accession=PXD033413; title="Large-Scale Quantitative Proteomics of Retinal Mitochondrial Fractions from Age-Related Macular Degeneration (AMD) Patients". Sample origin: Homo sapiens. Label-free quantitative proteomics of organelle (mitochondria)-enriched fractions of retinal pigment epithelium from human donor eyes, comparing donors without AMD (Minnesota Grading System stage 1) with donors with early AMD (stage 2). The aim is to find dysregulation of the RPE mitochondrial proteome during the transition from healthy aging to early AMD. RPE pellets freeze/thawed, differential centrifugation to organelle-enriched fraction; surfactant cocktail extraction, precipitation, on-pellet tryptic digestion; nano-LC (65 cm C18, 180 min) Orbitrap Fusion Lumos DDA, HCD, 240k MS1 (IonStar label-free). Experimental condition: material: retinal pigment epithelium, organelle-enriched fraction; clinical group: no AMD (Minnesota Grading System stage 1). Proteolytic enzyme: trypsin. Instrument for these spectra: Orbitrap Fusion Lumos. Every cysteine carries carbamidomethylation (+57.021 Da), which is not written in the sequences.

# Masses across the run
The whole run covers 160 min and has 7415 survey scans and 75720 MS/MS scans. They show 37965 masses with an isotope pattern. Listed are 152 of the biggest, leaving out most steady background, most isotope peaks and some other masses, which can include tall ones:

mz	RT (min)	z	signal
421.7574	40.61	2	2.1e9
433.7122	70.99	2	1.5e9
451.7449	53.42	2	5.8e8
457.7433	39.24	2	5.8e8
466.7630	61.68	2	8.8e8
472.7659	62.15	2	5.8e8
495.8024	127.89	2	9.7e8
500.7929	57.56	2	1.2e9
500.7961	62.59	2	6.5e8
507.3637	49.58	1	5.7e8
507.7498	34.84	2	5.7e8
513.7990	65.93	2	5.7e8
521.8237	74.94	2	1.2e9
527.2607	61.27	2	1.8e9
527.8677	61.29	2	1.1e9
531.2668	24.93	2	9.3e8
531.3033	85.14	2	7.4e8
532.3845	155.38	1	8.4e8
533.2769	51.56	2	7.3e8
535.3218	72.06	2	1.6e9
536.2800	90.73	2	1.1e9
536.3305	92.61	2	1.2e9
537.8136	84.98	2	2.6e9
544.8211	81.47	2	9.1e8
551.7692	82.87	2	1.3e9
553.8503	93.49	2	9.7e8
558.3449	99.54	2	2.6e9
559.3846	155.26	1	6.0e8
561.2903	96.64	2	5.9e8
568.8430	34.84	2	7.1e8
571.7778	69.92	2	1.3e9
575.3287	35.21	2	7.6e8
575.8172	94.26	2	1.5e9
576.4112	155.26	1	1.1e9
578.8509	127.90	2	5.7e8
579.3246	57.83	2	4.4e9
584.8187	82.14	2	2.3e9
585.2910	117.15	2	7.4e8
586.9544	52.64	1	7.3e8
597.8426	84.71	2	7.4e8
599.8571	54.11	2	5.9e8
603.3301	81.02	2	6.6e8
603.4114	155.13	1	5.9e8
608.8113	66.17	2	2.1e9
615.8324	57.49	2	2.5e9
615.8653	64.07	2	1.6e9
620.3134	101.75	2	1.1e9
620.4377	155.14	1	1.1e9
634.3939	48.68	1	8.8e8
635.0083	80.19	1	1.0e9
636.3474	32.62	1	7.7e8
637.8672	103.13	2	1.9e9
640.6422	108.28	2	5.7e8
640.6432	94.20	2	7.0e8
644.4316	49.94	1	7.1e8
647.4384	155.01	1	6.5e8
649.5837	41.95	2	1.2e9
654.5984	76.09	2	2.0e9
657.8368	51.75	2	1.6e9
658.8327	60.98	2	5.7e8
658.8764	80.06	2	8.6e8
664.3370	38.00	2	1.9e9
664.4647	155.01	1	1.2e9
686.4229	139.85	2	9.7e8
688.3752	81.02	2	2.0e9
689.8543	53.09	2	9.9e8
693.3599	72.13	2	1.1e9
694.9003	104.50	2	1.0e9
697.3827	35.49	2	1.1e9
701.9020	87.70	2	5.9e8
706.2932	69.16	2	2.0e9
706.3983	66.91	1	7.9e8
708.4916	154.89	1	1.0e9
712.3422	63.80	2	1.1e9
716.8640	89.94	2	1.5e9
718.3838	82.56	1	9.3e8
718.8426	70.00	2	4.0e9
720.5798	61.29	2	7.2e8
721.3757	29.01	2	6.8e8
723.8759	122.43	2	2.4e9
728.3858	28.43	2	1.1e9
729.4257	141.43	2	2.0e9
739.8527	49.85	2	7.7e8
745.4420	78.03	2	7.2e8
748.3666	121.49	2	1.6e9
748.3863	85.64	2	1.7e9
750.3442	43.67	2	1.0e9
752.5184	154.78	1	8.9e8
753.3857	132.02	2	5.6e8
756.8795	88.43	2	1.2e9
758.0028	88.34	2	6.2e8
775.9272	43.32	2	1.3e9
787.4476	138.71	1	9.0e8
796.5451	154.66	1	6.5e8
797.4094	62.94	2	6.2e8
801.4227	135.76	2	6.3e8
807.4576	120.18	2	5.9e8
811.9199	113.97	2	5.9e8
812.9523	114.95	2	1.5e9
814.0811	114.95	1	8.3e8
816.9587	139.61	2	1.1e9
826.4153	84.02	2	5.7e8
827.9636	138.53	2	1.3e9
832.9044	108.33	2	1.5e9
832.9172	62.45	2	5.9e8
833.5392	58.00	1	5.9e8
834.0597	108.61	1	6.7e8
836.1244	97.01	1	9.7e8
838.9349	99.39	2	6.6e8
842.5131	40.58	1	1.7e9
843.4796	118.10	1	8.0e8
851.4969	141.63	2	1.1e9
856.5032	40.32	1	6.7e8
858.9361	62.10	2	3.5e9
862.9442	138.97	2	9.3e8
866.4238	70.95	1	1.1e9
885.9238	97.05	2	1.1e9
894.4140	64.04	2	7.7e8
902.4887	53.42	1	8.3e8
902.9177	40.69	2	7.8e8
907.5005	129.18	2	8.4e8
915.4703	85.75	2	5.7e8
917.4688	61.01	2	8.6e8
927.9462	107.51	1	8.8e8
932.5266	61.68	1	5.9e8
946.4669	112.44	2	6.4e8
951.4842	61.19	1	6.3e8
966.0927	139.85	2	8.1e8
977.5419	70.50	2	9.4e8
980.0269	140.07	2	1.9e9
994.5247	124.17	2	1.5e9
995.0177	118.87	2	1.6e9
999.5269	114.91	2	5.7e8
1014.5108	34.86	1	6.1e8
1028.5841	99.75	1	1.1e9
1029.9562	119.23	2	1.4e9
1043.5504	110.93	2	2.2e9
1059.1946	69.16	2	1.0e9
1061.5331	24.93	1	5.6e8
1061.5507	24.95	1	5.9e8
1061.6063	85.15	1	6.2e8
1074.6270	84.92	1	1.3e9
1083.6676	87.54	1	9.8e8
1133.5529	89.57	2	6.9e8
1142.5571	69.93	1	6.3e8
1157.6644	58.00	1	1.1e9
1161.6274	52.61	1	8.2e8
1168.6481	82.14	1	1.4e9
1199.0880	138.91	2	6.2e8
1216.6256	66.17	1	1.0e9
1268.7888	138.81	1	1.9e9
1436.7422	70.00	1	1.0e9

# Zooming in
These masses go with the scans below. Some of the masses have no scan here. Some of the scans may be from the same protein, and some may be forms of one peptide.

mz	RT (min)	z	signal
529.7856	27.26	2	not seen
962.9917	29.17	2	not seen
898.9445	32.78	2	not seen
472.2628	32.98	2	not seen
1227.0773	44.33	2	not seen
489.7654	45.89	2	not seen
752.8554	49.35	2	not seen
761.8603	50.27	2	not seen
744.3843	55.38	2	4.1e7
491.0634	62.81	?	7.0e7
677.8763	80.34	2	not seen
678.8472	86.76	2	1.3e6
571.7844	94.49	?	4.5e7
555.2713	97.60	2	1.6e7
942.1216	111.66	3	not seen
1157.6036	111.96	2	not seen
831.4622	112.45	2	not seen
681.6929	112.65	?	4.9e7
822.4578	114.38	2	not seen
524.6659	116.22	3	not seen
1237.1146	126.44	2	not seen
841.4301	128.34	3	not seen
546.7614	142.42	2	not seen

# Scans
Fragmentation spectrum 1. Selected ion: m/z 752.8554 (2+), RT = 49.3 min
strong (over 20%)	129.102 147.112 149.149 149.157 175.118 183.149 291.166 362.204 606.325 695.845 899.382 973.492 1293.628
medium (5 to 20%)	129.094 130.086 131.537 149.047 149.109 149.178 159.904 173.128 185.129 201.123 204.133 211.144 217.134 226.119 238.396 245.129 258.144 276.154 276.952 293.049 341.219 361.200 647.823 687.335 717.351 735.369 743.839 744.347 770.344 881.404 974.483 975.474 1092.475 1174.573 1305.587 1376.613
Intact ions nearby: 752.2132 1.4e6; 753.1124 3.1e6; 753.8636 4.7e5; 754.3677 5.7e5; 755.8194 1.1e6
Peak identities: y1-H2O at 129.102, y1-NH3 at 130.086, y1 at 147.112, y2 at 204.133, y3 at 291.166, y4 at 362.204, y6 at 606.325, y7-H2O at 717.351, y7 at 735.369, p-H2O^2 at 743.839, p-NH3^2 at 744.347, b7 at 770.344, b8 at 899.382, y12 at 1305.587, y13 at 1376.613
Peptide: KAAD(-h2o)DTWEPFASGK
Certainty: 0.35
Other contenders: KAADD(-h2o)TWEPFASGK 0.35; KAADDT(-h2o)WEPFASGK 0.15
Localization is not certain.

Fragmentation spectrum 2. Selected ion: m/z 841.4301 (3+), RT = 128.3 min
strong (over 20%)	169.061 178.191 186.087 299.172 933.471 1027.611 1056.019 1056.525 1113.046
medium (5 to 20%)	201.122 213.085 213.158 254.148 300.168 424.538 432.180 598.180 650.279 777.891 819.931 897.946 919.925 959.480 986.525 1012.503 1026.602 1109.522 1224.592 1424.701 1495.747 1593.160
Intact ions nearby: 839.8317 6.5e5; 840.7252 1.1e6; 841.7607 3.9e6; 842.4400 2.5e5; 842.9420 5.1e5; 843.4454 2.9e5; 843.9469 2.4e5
Peak identities: b2-NH3 at 169.061, b2 at 186.087, internal LS at 201.122, internal LV at 213.158, b3 at 299.172, y16^2 at 897.946, y17^2 at 933.471, y8 at 959.480, y19^2 at 1012.503, y20^2 at 1056.019, y20^2 13C at 1056.525, y10 at 1224.592, y12 at 1424.701, y13 at 1495.747
Peptide: GQILSSAADIAATVQHTMACHLVK
Certainty: 0.90

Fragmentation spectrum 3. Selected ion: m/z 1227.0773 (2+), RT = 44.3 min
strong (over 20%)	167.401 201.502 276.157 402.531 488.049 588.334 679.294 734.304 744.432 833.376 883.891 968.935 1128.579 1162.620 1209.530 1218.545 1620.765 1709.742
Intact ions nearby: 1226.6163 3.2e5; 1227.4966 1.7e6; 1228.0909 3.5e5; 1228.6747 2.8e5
Peak identities: y2 at 276.157, y5 at 588.334, b6 at 734.304, y7 at 744.432, b7 at 833.376, b15^2 at 883.891, b17^2 at 968.935, p-NH3^2 at 1218.545, y14 at 1620.765, b14 at 1709.742
Peptide: HIDCAHVYQNENEVGVAIQEK
Certainty: 0.90

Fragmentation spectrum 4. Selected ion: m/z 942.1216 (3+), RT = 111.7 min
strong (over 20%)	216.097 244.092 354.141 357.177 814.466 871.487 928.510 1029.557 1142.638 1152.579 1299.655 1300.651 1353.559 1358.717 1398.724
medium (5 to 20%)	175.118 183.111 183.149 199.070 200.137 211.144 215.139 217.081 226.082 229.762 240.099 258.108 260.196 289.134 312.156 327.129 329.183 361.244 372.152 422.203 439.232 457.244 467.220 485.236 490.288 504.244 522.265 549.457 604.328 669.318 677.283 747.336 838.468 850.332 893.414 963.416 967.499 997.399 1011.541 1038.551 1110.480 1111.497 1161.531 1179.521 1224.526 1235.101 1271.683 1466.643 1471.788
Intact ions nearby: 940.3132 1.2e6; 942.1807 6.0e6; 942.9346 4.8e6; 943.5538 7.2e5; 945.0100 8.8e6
Peak identities: internal PI-CO at 183.149, internal TD-H2O at 199.070, internal PI at 211.144, internal IT at 215.139, a2 at 216.097, internal TD at 217.081, b2-H2O at 226.082, b2 at 244.092, y2 at 260.196, internal CK at 289.134, a3 at 329.183, b3 at 357.177, y3 at 361.244, y4 at 490.288, b4 at 504.244, y5 at 604.328, b11^2 at 677.283, y7 at 814.466, y8 at 871.487, y9 at 928.510, y10-H2O at 1011.541, y10 at 1029.557, y11 at 1142.638, b10 at 1224.526, y12 at 1271.683, b11 at 1353.559, y13 at 1358.717, b12 at 1466.643, y14 at 1471.788
Peptide: NELFTDSECKEISEITGGPINETLK
Certainty: 0.99
Further peaks fit a co-eluting peptide: EQNIVFNAETYSNLIK (2+, m/z 941.98): b2 at 258.108, b3 at 372.152, b4 at 485.236, y7 at 838.468, y9 at 1038.551, y11 at 1299.655, y12 at 1398.724

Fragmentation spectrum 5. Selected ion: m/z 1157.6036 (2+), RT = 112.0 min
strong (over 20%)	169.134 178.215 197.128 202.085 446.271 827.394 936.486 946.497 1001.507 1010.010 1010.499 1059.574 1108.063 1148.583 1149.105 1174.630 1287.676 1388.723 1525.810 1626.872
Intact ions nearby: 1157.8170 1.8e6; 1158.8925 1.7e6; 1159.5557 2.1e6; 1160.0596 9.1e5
Peak identities: a2 at 169.134, b2 at 197.128, y4 at 446.271, y18^2 at 936.486, y9 at 946.497, y19-NH3^2 at 1001.507, y19^2 at 1010.010, y10 at 1059.574, y21^2 at 1108.063, p-H2O^2 at 1148.583, p-NH3^2 at 1149.105, y12 at 1287.676, y13 at 1388.723, y14 at 1525.810, y15 at 1626.872
Peptide: VPVFGTSTHTLDISQLGDLGTR
Certainty: 0.99

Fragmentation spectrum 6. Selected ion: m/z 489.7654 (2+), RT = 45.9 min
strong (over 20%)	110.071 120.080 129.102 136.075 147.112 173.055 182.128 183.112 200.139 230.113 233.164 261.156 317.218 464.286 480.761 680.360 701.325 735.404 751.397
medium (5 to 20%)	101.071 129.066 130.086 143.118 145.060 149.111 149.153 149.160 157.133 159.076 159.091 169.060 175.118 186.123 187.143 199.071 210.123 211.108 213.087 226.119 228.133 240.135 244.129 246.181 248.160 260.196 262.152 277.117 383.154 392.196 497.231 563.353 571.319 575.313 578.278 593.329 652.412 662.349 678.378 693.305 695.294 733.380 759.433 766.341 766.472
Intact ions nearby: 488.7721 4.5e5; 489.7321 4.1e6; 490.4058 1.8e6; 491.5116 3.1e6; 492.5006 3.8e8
Peak identities: a1 at 101.071, imm(F) at 120.080, y1-H2O at 129.102, y1-NH3 at 130.086, y1 at 147.112, internal AS at 159.076, a2 at 200.139, b2-H2O at 210.123, b2-NH3 at 211.108, b2 at 228.133, y2 at 260.196, internal EF at 277.117, y3 at 317.218, y4 at 464.286, p-H2O^2 at 480.761, b5-H2O at 497.231, y5-H2O at 575.313, y5 at 593.329, y6-H2O at 662.349, y6 at 680.360, b7-H2O at 701.325, y7-H2O at 733.380, y7 at 751.397
Peptide: QVASEFGLK
Certainty: 0.99

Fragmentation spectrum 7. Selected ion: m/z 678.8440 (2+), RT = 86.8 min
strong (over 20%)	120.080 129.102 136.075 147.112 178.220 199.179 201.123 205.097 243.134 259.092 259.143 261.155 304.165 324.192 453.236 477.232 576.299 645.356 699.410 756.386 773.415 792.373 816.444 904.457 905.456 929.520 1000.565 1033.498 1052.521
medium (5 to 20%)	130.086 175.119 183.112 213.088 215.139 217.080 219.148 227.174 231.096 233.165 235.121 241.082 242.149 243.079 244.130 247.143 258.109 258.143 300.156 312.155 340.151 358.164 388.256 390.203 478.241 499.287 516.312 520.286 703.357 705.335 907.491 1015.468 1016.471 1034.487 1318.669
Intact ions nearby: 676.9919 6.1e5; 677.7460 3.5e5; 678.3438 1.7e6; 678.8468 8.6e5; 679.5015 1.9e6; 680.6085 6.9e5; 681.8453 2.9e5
Peak identities: y1-H2O at 129.102, y1-NH3 at 130.086, y1 at 147.112, a2 at 183.112, y2-NH3 at 258.143, b3 at 324.192, y3 at 388.256, b4 at 453.236, y4-NH3 at 499.287, y4 at 516.312, y5 at 645.356, y6-NH3 at 756.386, y6 at 773.415, y7 at 904.457, y8-NH3 at 1016.471, y8 at 1033.498
Peptide: (pyro)-QVLEMQEQLQK
Certainty: 0.99
Further peaks fit a co-eluting peptide: FGVFLSEVSENK (2+, m/z 678.34): b2 at 205.097, y2 at 261.155, b3 at 304.165, y4 at 477.232, y5 at 576.299, y7 at 792.373, y8 at 905.456, y9 at 1052.521

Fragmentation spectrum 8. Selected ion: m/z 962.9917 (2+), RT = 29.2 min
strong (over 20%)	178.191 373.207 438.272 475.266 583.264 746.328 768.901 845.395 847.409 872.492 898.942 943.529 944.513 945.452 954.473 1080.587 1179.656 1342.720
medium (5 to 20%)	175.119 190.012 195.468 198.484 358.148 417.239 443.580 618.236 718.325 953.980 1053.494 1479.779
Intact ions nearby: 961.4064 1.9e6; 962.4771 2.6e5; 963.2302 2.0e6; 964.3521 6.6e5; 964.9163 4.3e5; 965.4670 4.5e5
Peak identities: y1 at 175.119, internal GHY at 358.148, y4 at 475.266, b5 at 583.264, b6 at 746.328, y14^2 at 768.901, b7 at 845.395, y8 at 872.492, y16^2 at 898.942, y9 at 943.529, p-H2O^2 at 953.980, p-NH3^2 at 954.473, b9 at 1053.494, y10 at 1080.587, y11 at 1179.656, y12 at 1342.720, y13 at 1479.779
Peptide: KMEGHYVHAGNIIATQR
Certainty: 0.99

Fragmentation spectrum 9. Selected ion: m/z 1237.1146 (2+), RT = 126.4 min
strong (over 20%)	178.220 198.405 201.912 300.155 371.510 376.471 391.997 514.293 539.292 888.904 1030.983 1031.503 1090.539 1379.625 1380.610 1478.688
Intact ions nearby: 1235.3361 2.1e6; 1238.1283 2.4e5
Peak identities: b3 at 300.155, y5 at 539.292, y20^2 at 1030.983, y10 at 1090.539, y13 at 1379.625, y14 at 1478.688
Peptide: ELGIPASVDLVSSDPSHMVASFSK
Certainty: 0.90

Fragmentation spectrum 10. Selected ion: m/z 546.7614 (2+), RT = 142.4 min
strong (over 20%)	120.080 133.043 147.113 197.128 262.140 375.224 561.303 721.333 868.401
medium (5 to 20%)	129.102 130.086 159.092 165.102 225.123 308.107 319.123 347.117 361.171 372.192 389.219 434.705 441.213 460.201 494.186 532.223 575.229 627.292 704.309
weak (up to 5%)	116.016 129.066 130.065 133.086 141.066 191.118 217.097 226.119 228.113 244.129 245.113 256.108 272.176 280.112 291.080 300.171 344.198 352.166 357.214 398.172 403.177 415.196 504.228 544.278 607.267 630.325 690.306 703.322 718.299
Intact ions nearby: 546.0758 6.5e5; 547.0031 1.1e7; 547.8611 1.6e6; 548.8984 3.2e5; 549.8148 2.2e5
Peak identities: imm(F) at 120.080, y1-H2O at 129.102, y1-NH3 at 130.086, imm(C(cam)) at 133.043, y1 at 147.113, imm(W) at 159.092, a2 at 197.128, b2 at 225.123, y2-H2O at 244.129, y2-NH3 at 245.113, y2 at 262.140, internal WL-CO at 272.176, internal FC-CO at 280.112, internal WL at 300.171, internal FC at 308.107, internal CW-CO at 319.123, a3 at 344.198, internal CW at 347.117, y5-H2O^2 at 352.166, y3-H2O at 357.214, y5^2 at 361.171, b3 at 372.192, y3 at 375.224, internal WLD at 415.196, y6^2 at 434.705, internal CWL at 460.201, internal FCW at 494.186, a4 at 504.228, b4 at 532.223, y4-NH3 at 544.278, y4 at 561.303, internal CWLD at 575.229, internal LFCW at 607.267, a5 at 690.306, y5-H2O at 703.322, y5-NH3 at 704.309, b5 at 718.299, y5 at 721.333, y6 at 868.401
Peptide: (pyro)-QLFCWLDK
Certainty: 0.65
Other contenders: (pyro)-QLFCWIDK 0.30
The I/L forms fit the peaks equally well.

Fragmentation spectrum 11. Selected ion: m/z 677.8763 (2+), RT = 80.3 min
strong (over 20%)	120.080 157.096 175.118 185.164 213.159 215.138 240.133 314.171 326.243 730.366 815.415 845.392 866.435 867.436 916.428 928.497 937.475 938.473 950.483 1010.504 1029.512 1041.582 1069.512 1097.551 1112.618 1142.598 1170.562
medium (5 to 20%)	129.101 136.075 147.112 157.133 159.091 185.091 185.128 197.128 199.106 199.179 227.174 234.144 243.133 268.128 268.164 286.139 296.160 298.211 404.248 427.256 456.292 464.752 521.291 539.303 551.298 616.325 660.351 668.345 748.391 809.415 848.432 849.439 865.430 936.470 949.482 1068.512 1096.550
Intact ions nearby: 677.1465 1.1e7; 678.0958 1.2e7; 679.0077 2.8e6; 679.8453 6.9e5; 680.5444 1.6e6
Peak identities: imm(F) at 120.080, y1 at 175.118, a2 at 215.138, b2 at 243.133, b3-H2O at 296.160, internal LAL at 298.211, b3 at 314.171, b4 at 427.256, y7^2 at 464.752, y8^2 at 521.291, y4 at 539.303, y5 at 668.345, y6 at 815.415, y7 at 928.497, y8 at 1041.582, y9 at 1112.618
Peptide: ELALLFEHVQR
Certainty: 0.99

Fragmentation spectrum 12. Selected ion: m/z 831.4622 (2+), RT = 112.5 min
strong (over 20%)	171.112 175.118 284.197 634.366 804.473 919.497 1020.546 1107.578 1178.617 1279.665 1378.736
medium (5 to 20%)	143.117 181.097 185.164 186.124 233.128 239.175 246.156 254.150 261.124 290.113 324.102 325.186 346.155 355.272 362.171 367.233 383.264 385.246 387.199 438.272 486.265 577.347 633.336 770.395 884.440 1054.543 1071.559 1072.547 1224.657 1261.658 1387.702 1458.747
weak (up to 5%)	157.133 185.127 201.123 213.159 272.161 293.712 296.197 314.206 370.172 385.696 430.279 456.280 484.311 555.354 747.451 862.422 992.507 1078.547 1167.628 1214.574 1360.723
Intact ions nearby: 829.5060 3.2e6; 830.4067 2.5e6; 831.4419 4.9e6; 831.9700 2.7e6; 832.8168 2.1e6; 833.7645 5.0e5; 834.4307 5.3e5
Peak identities: a2 at 143.117, internal AL-CO at 157.133, b2 at 171.112, y1 at 175.118, internal AL at 185.127, internal LV-CO at 185.164, internal VT at 201.123, internal LV at 213.159, y2 at 246.156, internal VTA-H2O at 254.150, internal VTA at 272.161, b3 at 284.197, internal LVT-H2O at 296.197, internal LVT at 314.206, a4 at 355.272, b4 at 383.264, internal ALVT at 385.246, y4 at 430.279, b5 at 484.311, b6 at 555.354, y5 at 577.347, y6 at 634.366, y7 at 747.451, y8 at 804.473, y9 at 919.497, y10 at 1020.546, y11 at 1107.578, y12 at 1178.617, y13-H2O at 1261.658, y13 at 1279.665, y14-H2O at 1360.723, y14 at 1378.736
Peptide: VALVTASTDGIGFAIAR
Certainty: 0.99

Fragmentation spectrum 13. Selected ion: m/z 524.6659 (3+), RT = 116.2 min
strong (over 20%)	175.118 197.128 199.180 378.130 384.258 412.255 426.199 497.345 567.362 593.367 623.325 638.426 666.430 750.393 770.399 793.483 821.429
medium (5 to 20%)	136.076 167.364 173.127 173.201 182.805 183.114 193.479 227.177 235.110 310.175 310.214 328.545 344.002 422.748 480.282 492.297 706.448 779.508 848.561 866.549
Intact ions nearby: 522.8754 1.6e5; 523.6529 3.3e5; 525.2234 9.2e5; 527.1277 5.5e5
Peak identities: imm(Y) at 136.076, a2 at 199.180, b2 at 227.177, y2 at 310.175, y4 at 480.282, b5 at 567.362, y5 at 593.367, b6 at 666.430, y6 at 706.448, b7 at 779.508, y7 at 793.483, b8 at 866.549
Peptide: LIRPSVISIIGLYK
Certainty: 0.99

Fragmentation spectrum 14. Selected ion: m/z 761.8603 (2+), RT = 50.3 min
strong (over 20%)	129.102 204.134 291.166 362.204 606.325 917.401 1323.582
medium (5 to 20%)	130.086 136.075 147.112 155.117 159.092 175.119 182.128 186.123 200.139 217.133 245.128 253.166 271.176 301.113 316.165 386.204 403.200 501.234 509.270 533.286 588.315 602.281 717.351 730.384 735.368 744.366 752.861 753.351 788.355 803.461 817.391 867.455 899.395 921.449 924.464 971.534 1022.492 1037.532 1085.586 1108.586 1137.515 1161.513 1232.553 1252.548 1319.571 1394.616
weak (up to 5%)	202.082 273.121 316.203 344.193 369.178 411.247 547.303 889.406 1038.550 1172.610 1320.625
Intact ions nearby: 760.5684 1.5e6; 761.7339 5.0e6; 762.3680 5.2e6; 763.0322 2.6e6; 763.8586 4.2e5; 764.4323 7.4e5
Peak identities: y1-H2O at 129.102, y1-NH3 at 130.086, y1 at 147.112, imm(W) at 159.092, b2-H2O at 182.128, y2-H2O at 186.123, b2 at 200.139, y2 at 204.134, internal PF-CO at 217.133, internal PF at 245.128, b3-H2O at 253.166, b3 at 271.176, y3 at 291.166, internal PFA at 316.165, y4-H2O at 344.193, y4 at 362.204, b4-NH3 at 369.178, b4 at 386.204, internal PFAS at 403.200, b5 at 501.234, y5 at 509.270, y6-H2O at 588.315, b6 at 602.281, y6 at 606.325, y7-H2O at 717.351, y7 at 735.368, p-H2O^2 at 752.861, p-NH3^2 at 753.351, b7 at 788.355, a8 at 889.406, b8-H2O at 899.395, b8 at 917.401, y8 at 921.449, y9 at 1022.492, y10 at 1137.515, b10 at 1161.513, b11 at 1232.553, y11 at 1252.548, b12 at 1319.571, y12 at 1323.582, y13 at 1394.616
Peptide: KAADDTWEPFASGK
Certainty: 0.99

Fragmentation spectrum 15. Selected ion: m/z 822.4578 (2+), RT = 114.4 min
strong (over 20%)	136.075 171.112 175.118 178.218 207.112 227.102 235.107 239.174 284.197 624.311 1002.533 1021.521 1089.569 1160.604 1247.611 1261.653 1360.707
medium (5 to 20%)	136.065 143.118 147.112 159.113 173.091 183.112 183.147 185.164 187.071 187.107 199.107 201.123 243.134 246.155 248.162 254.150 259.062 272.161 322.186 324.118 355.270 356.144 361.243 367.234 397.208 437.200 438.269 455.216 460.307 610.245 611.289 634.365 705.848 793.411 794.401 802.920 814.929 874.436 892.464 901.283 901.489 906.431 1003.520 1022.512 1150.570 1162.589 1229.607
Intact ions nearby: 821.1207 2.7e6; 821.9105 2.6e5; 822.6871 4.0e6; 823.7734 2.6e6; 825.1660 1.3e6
Against scan 12, the neutral mass is about 18.01 Da lighter. Shared peaks include scan 12's b2, b3, y1, y2 and y6. Moved by the same mass: scan 12's y9 to 901.489, y10 to 1002.533, y11 to 1089.569, y12 to 1160.604, y13 to 1261.653.
Peak identities: a2 at 143.118, b2 at 171.112, y1 at 175.118, y2 at 246.155, internal VTA-H2O at 254.150, internal VTA at 272.161, b3 at 284.197, y6 at 634.365, y9 at 901.489, y10 at 1002.533, y11 at 1089.569, y12 at 1160.604, y13 at 1261.653, y14 at 1360.707
Peptide: VALVTASTD(-h2o)GIGFAIAR
Certainty: 0.85

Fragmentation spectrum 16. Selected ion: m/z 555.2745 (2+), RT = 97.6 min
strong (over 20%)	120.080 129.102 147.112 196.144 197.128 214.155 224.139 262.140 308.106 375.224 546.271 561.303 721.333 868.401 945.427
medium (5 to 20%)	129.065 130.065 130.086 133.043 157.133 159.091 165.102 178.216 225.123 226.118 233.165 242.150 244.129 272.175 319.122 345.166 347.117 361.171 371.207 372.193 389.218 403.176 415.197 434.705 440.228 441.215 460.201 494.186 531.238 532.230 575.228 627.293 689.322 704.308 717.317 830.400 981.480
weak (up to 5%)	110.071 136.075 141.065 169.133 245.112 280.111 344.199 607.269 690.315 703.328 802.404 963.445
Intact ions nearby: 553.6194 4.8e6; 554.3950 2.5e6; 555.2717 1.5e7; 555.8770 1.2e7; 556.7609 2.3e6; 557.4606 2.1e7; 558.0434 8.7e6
Peak identities: imm(F) at 120.080, y1-H2O at 129.102, y1-NH3 at 130.086, imm(C(cam)) at 133.043, y1 at 147.112, imm(W) at 159.091, a2 at 214.155, b2-H2O at 224.139, b2-NH3 at 225.123, b2 at 242.150, y2-H2O at 244.129, y2-NH3 at 245.112, y2 at 262.140, internal FC-CO at 280.111, internal FC at 308.106, internal CW-CO at 319.122, internal CW at 347.117, y5^2 at 361.171, b3-H2O at 371.207, b3-NH3 at 372.193, y3 at 375.224, b3 at 389.218, internal WLD at 415.197, y6^2 at 434.705, internal CWL at 460.201, internal FCW at 494.186, b4-H2O at 531.238, p-H2O^2 at 546.271, y4 at 561.303, internal CWLD at 575.228, internal LFCW at 607.269, y5-H2O at 703.328, y5-NH3 at 704.308, b5-H2O at 717.317, y5 at 721.333, b6-H2O at 830.400, y6 at 868.401, b7-H2O at 945.427, b7 at 963.445, y7 at 981.480
Peptide: QLFCWLDK
Certainty: 0.65
Other contenders: QLFCWIDK 0.30
The I/L forms fit the peaks equally well.

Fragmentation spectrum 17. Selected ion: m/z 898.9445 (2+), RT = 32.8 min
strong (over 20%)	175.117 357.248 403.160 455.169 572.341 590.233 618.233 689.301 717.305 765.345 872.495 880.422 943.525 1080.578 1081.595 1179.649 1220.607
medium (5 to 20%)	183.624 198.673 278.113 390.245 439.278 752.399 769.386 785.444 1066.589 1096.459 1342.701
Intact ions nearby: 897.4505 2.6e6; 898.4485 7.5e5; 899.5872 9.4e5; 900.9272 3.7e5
Relative to scan 8, this peptide measures about 128.09 Da lighter. The peaks in common include that scan's y1, y8, y9, y10, y11 and y12. Shifted by that mass: scan 8's b5 to 455.169 (b4 here), b6 to 618.233 (b5 here), b7 to 717.305 (b6 here).
Peak identities: y1 at 175.117, b4 at 455.169, a5 at 590.233, b5 at 618.233, a6 at 689.301, b6 at 717.305, y8 at 872.495, y9 at 943.525, y10 at 1080.578, b10 at 1096.459, y11 at 1179.649, y12 at 1342.701
Peptide: MEGHYVHAGNIIATQR
Certainty: 0.90

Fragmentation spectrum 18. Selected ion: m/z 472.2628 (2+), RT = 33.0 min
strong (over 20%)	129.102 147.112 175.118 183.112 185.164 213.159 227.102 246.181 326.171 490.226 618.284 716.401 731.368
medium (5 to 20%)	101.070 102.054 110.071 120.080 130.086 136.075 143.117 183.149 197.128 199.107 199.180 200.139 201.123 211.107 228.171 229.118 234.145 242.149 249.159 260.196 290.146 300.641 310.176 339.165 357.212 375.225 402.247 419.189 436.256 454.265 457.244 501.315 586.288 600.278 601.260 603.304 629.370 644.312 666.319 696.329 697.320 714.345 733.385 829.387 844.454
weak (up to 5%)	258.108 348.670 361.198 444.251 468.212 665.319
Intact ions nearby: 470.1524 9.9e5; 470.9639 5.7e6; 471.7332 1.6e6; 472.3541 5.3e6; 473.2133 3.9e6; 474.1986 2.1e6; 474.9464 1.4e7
Peak identities: imm(Q) at 101.070, imm(E) at 102.054, y1 at 175.118, a2 at 185.164, b2 at 213.159, y2 at 290.146, y5-H2O^2 at 300.641, y3 at 419.189, y4 at 490.226, y5-H2O at 600.278, y5-NH3 at 601.260, y5 at 618.284, y6-NH3 at 714.345, y6 at 731.368, y7 at 844.454
Peptide: VLLQAEDR
Certainty: 0.95

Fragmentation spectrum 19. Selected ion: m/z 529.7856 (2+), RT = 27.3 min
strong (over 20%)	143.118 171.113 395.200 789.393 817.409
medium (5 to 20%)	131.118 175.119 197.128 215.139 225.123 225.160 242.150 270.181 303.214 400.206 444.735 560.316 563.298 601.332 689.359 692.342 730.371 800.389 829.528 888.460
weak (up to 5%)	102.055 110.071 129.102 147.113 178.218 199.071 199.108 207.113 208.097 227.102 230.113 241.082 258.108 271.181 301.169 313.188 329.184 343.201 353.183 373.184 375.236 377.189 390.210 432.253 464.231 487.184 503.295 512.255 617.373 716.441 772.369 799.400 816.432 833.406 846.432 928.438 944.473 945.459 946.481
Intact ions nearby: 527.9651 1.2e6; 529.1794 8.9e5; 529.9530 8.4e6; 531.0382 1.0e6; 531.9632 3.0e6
Peak identities: imm(E) at 102.055, a2 at 143.118, b2 at 171.113, y1 at 175.119, internal VP at 197.128, internal PE-CO at 199.108, internal PE at 227.102, b3 at 270.181, y2 at 303.214, y6^2 at 395.200, y3 at 432.253, y7^2 at 444.735, internal PEME at 487.184, y4 at 563.298, y5 at 692.342, y6-NH3 at 772.369, y6 at 789.393, y7 at 888.460
Peptide: AVVPEMEKR
Certainty: 0.99
Further peaks fit a co-eluting peptide: LQSEPESIR (2+, m/z 529.78): b2 at 242.150, b3 at 329.184, y3 at 375.236, y5 at 601.332, y6 at 730.371, y7 at 817.409, y8 at 945.459

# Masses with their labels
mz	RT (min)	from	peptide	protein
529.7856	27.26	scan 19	AVVPEMEKR	DHRS4 (or a close relative)
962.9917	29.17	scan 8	KMEGHYVHAGNIIATQR	MRPL27
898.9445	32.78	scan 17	MEGHYVHAGNIIATQR	MRPL27
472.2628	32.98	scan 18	VLLQAEDR	MLYCD (or a close relative)
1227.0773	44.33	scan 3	HIDCAHVYQNENEVGVAIQEK	AKR1B1
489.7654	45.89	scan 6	QVASEFGLK	CTH
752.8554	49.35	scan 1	KAAD(-h2o)DTWEPFASGK (site uncertain)	TTR
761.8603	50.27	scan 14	KAADDTWEPFASGK	TTR
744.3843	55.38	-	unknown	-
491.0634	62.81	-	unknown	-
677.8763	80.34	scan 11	ELALLFEHVQR	KCNQ4
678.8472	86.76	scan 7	(pyro)-QVLEMQEQLQK	ATP6V0A2
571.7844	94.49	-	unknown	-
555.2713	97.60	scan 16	QLFCWLDK (I or L uncertain)	PITPNA (or a close relative)
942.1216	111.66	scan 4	NELFTDSECKEISEITGGPINETLK	MLYCD
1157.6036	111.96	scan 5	VPVFGTSTHTLDISQLGDLGTR	EFR3A
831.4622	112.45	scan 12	VALVTASTDGIGFAIAR	DHRS4 (or a close relative)
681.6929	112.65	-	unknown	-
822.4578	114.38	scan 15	VALVTASTD(-h2o)GIGFAIAR	DHRS4 (or a close relative)
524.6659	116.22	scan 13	LIRPSVISIIGLYK	PDZD2
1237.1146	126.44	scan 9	ELGIPASVDLVSSDPSHMVASFSK	STRN
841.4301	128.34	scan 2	GQILSSAADIAATVQHTMACHLVK	OSGEPL1
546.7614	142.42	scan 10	(pyro)-QLFCWLDK (I or L uncertain)	PITPNA (or a close relative)

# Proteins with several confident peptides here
- Scans 4 and 18: 2 peptides of Malonyl-CoA decarboxylase, mitochondrial (MLYCD, O95822). These scans cover residues 121-128 and 352-376 of its 493 residues. 1 of the peptides could also come from a close relative.
- Scans 8 and 17: 2 peptides of Large ribosomal subunit protein bL27m (MRPL27, Q9P0M9). These scans cover residues 55-71 of its 148 residues.
- Scans 12, 15 and 19: 2 peptides of Dehydrogenase/reductase SDR family member 4 (DHRS4, Q9BTZ2). These scans cover residues 34-50 and 151-159 of its 278 residues. Each could also come from a close relative.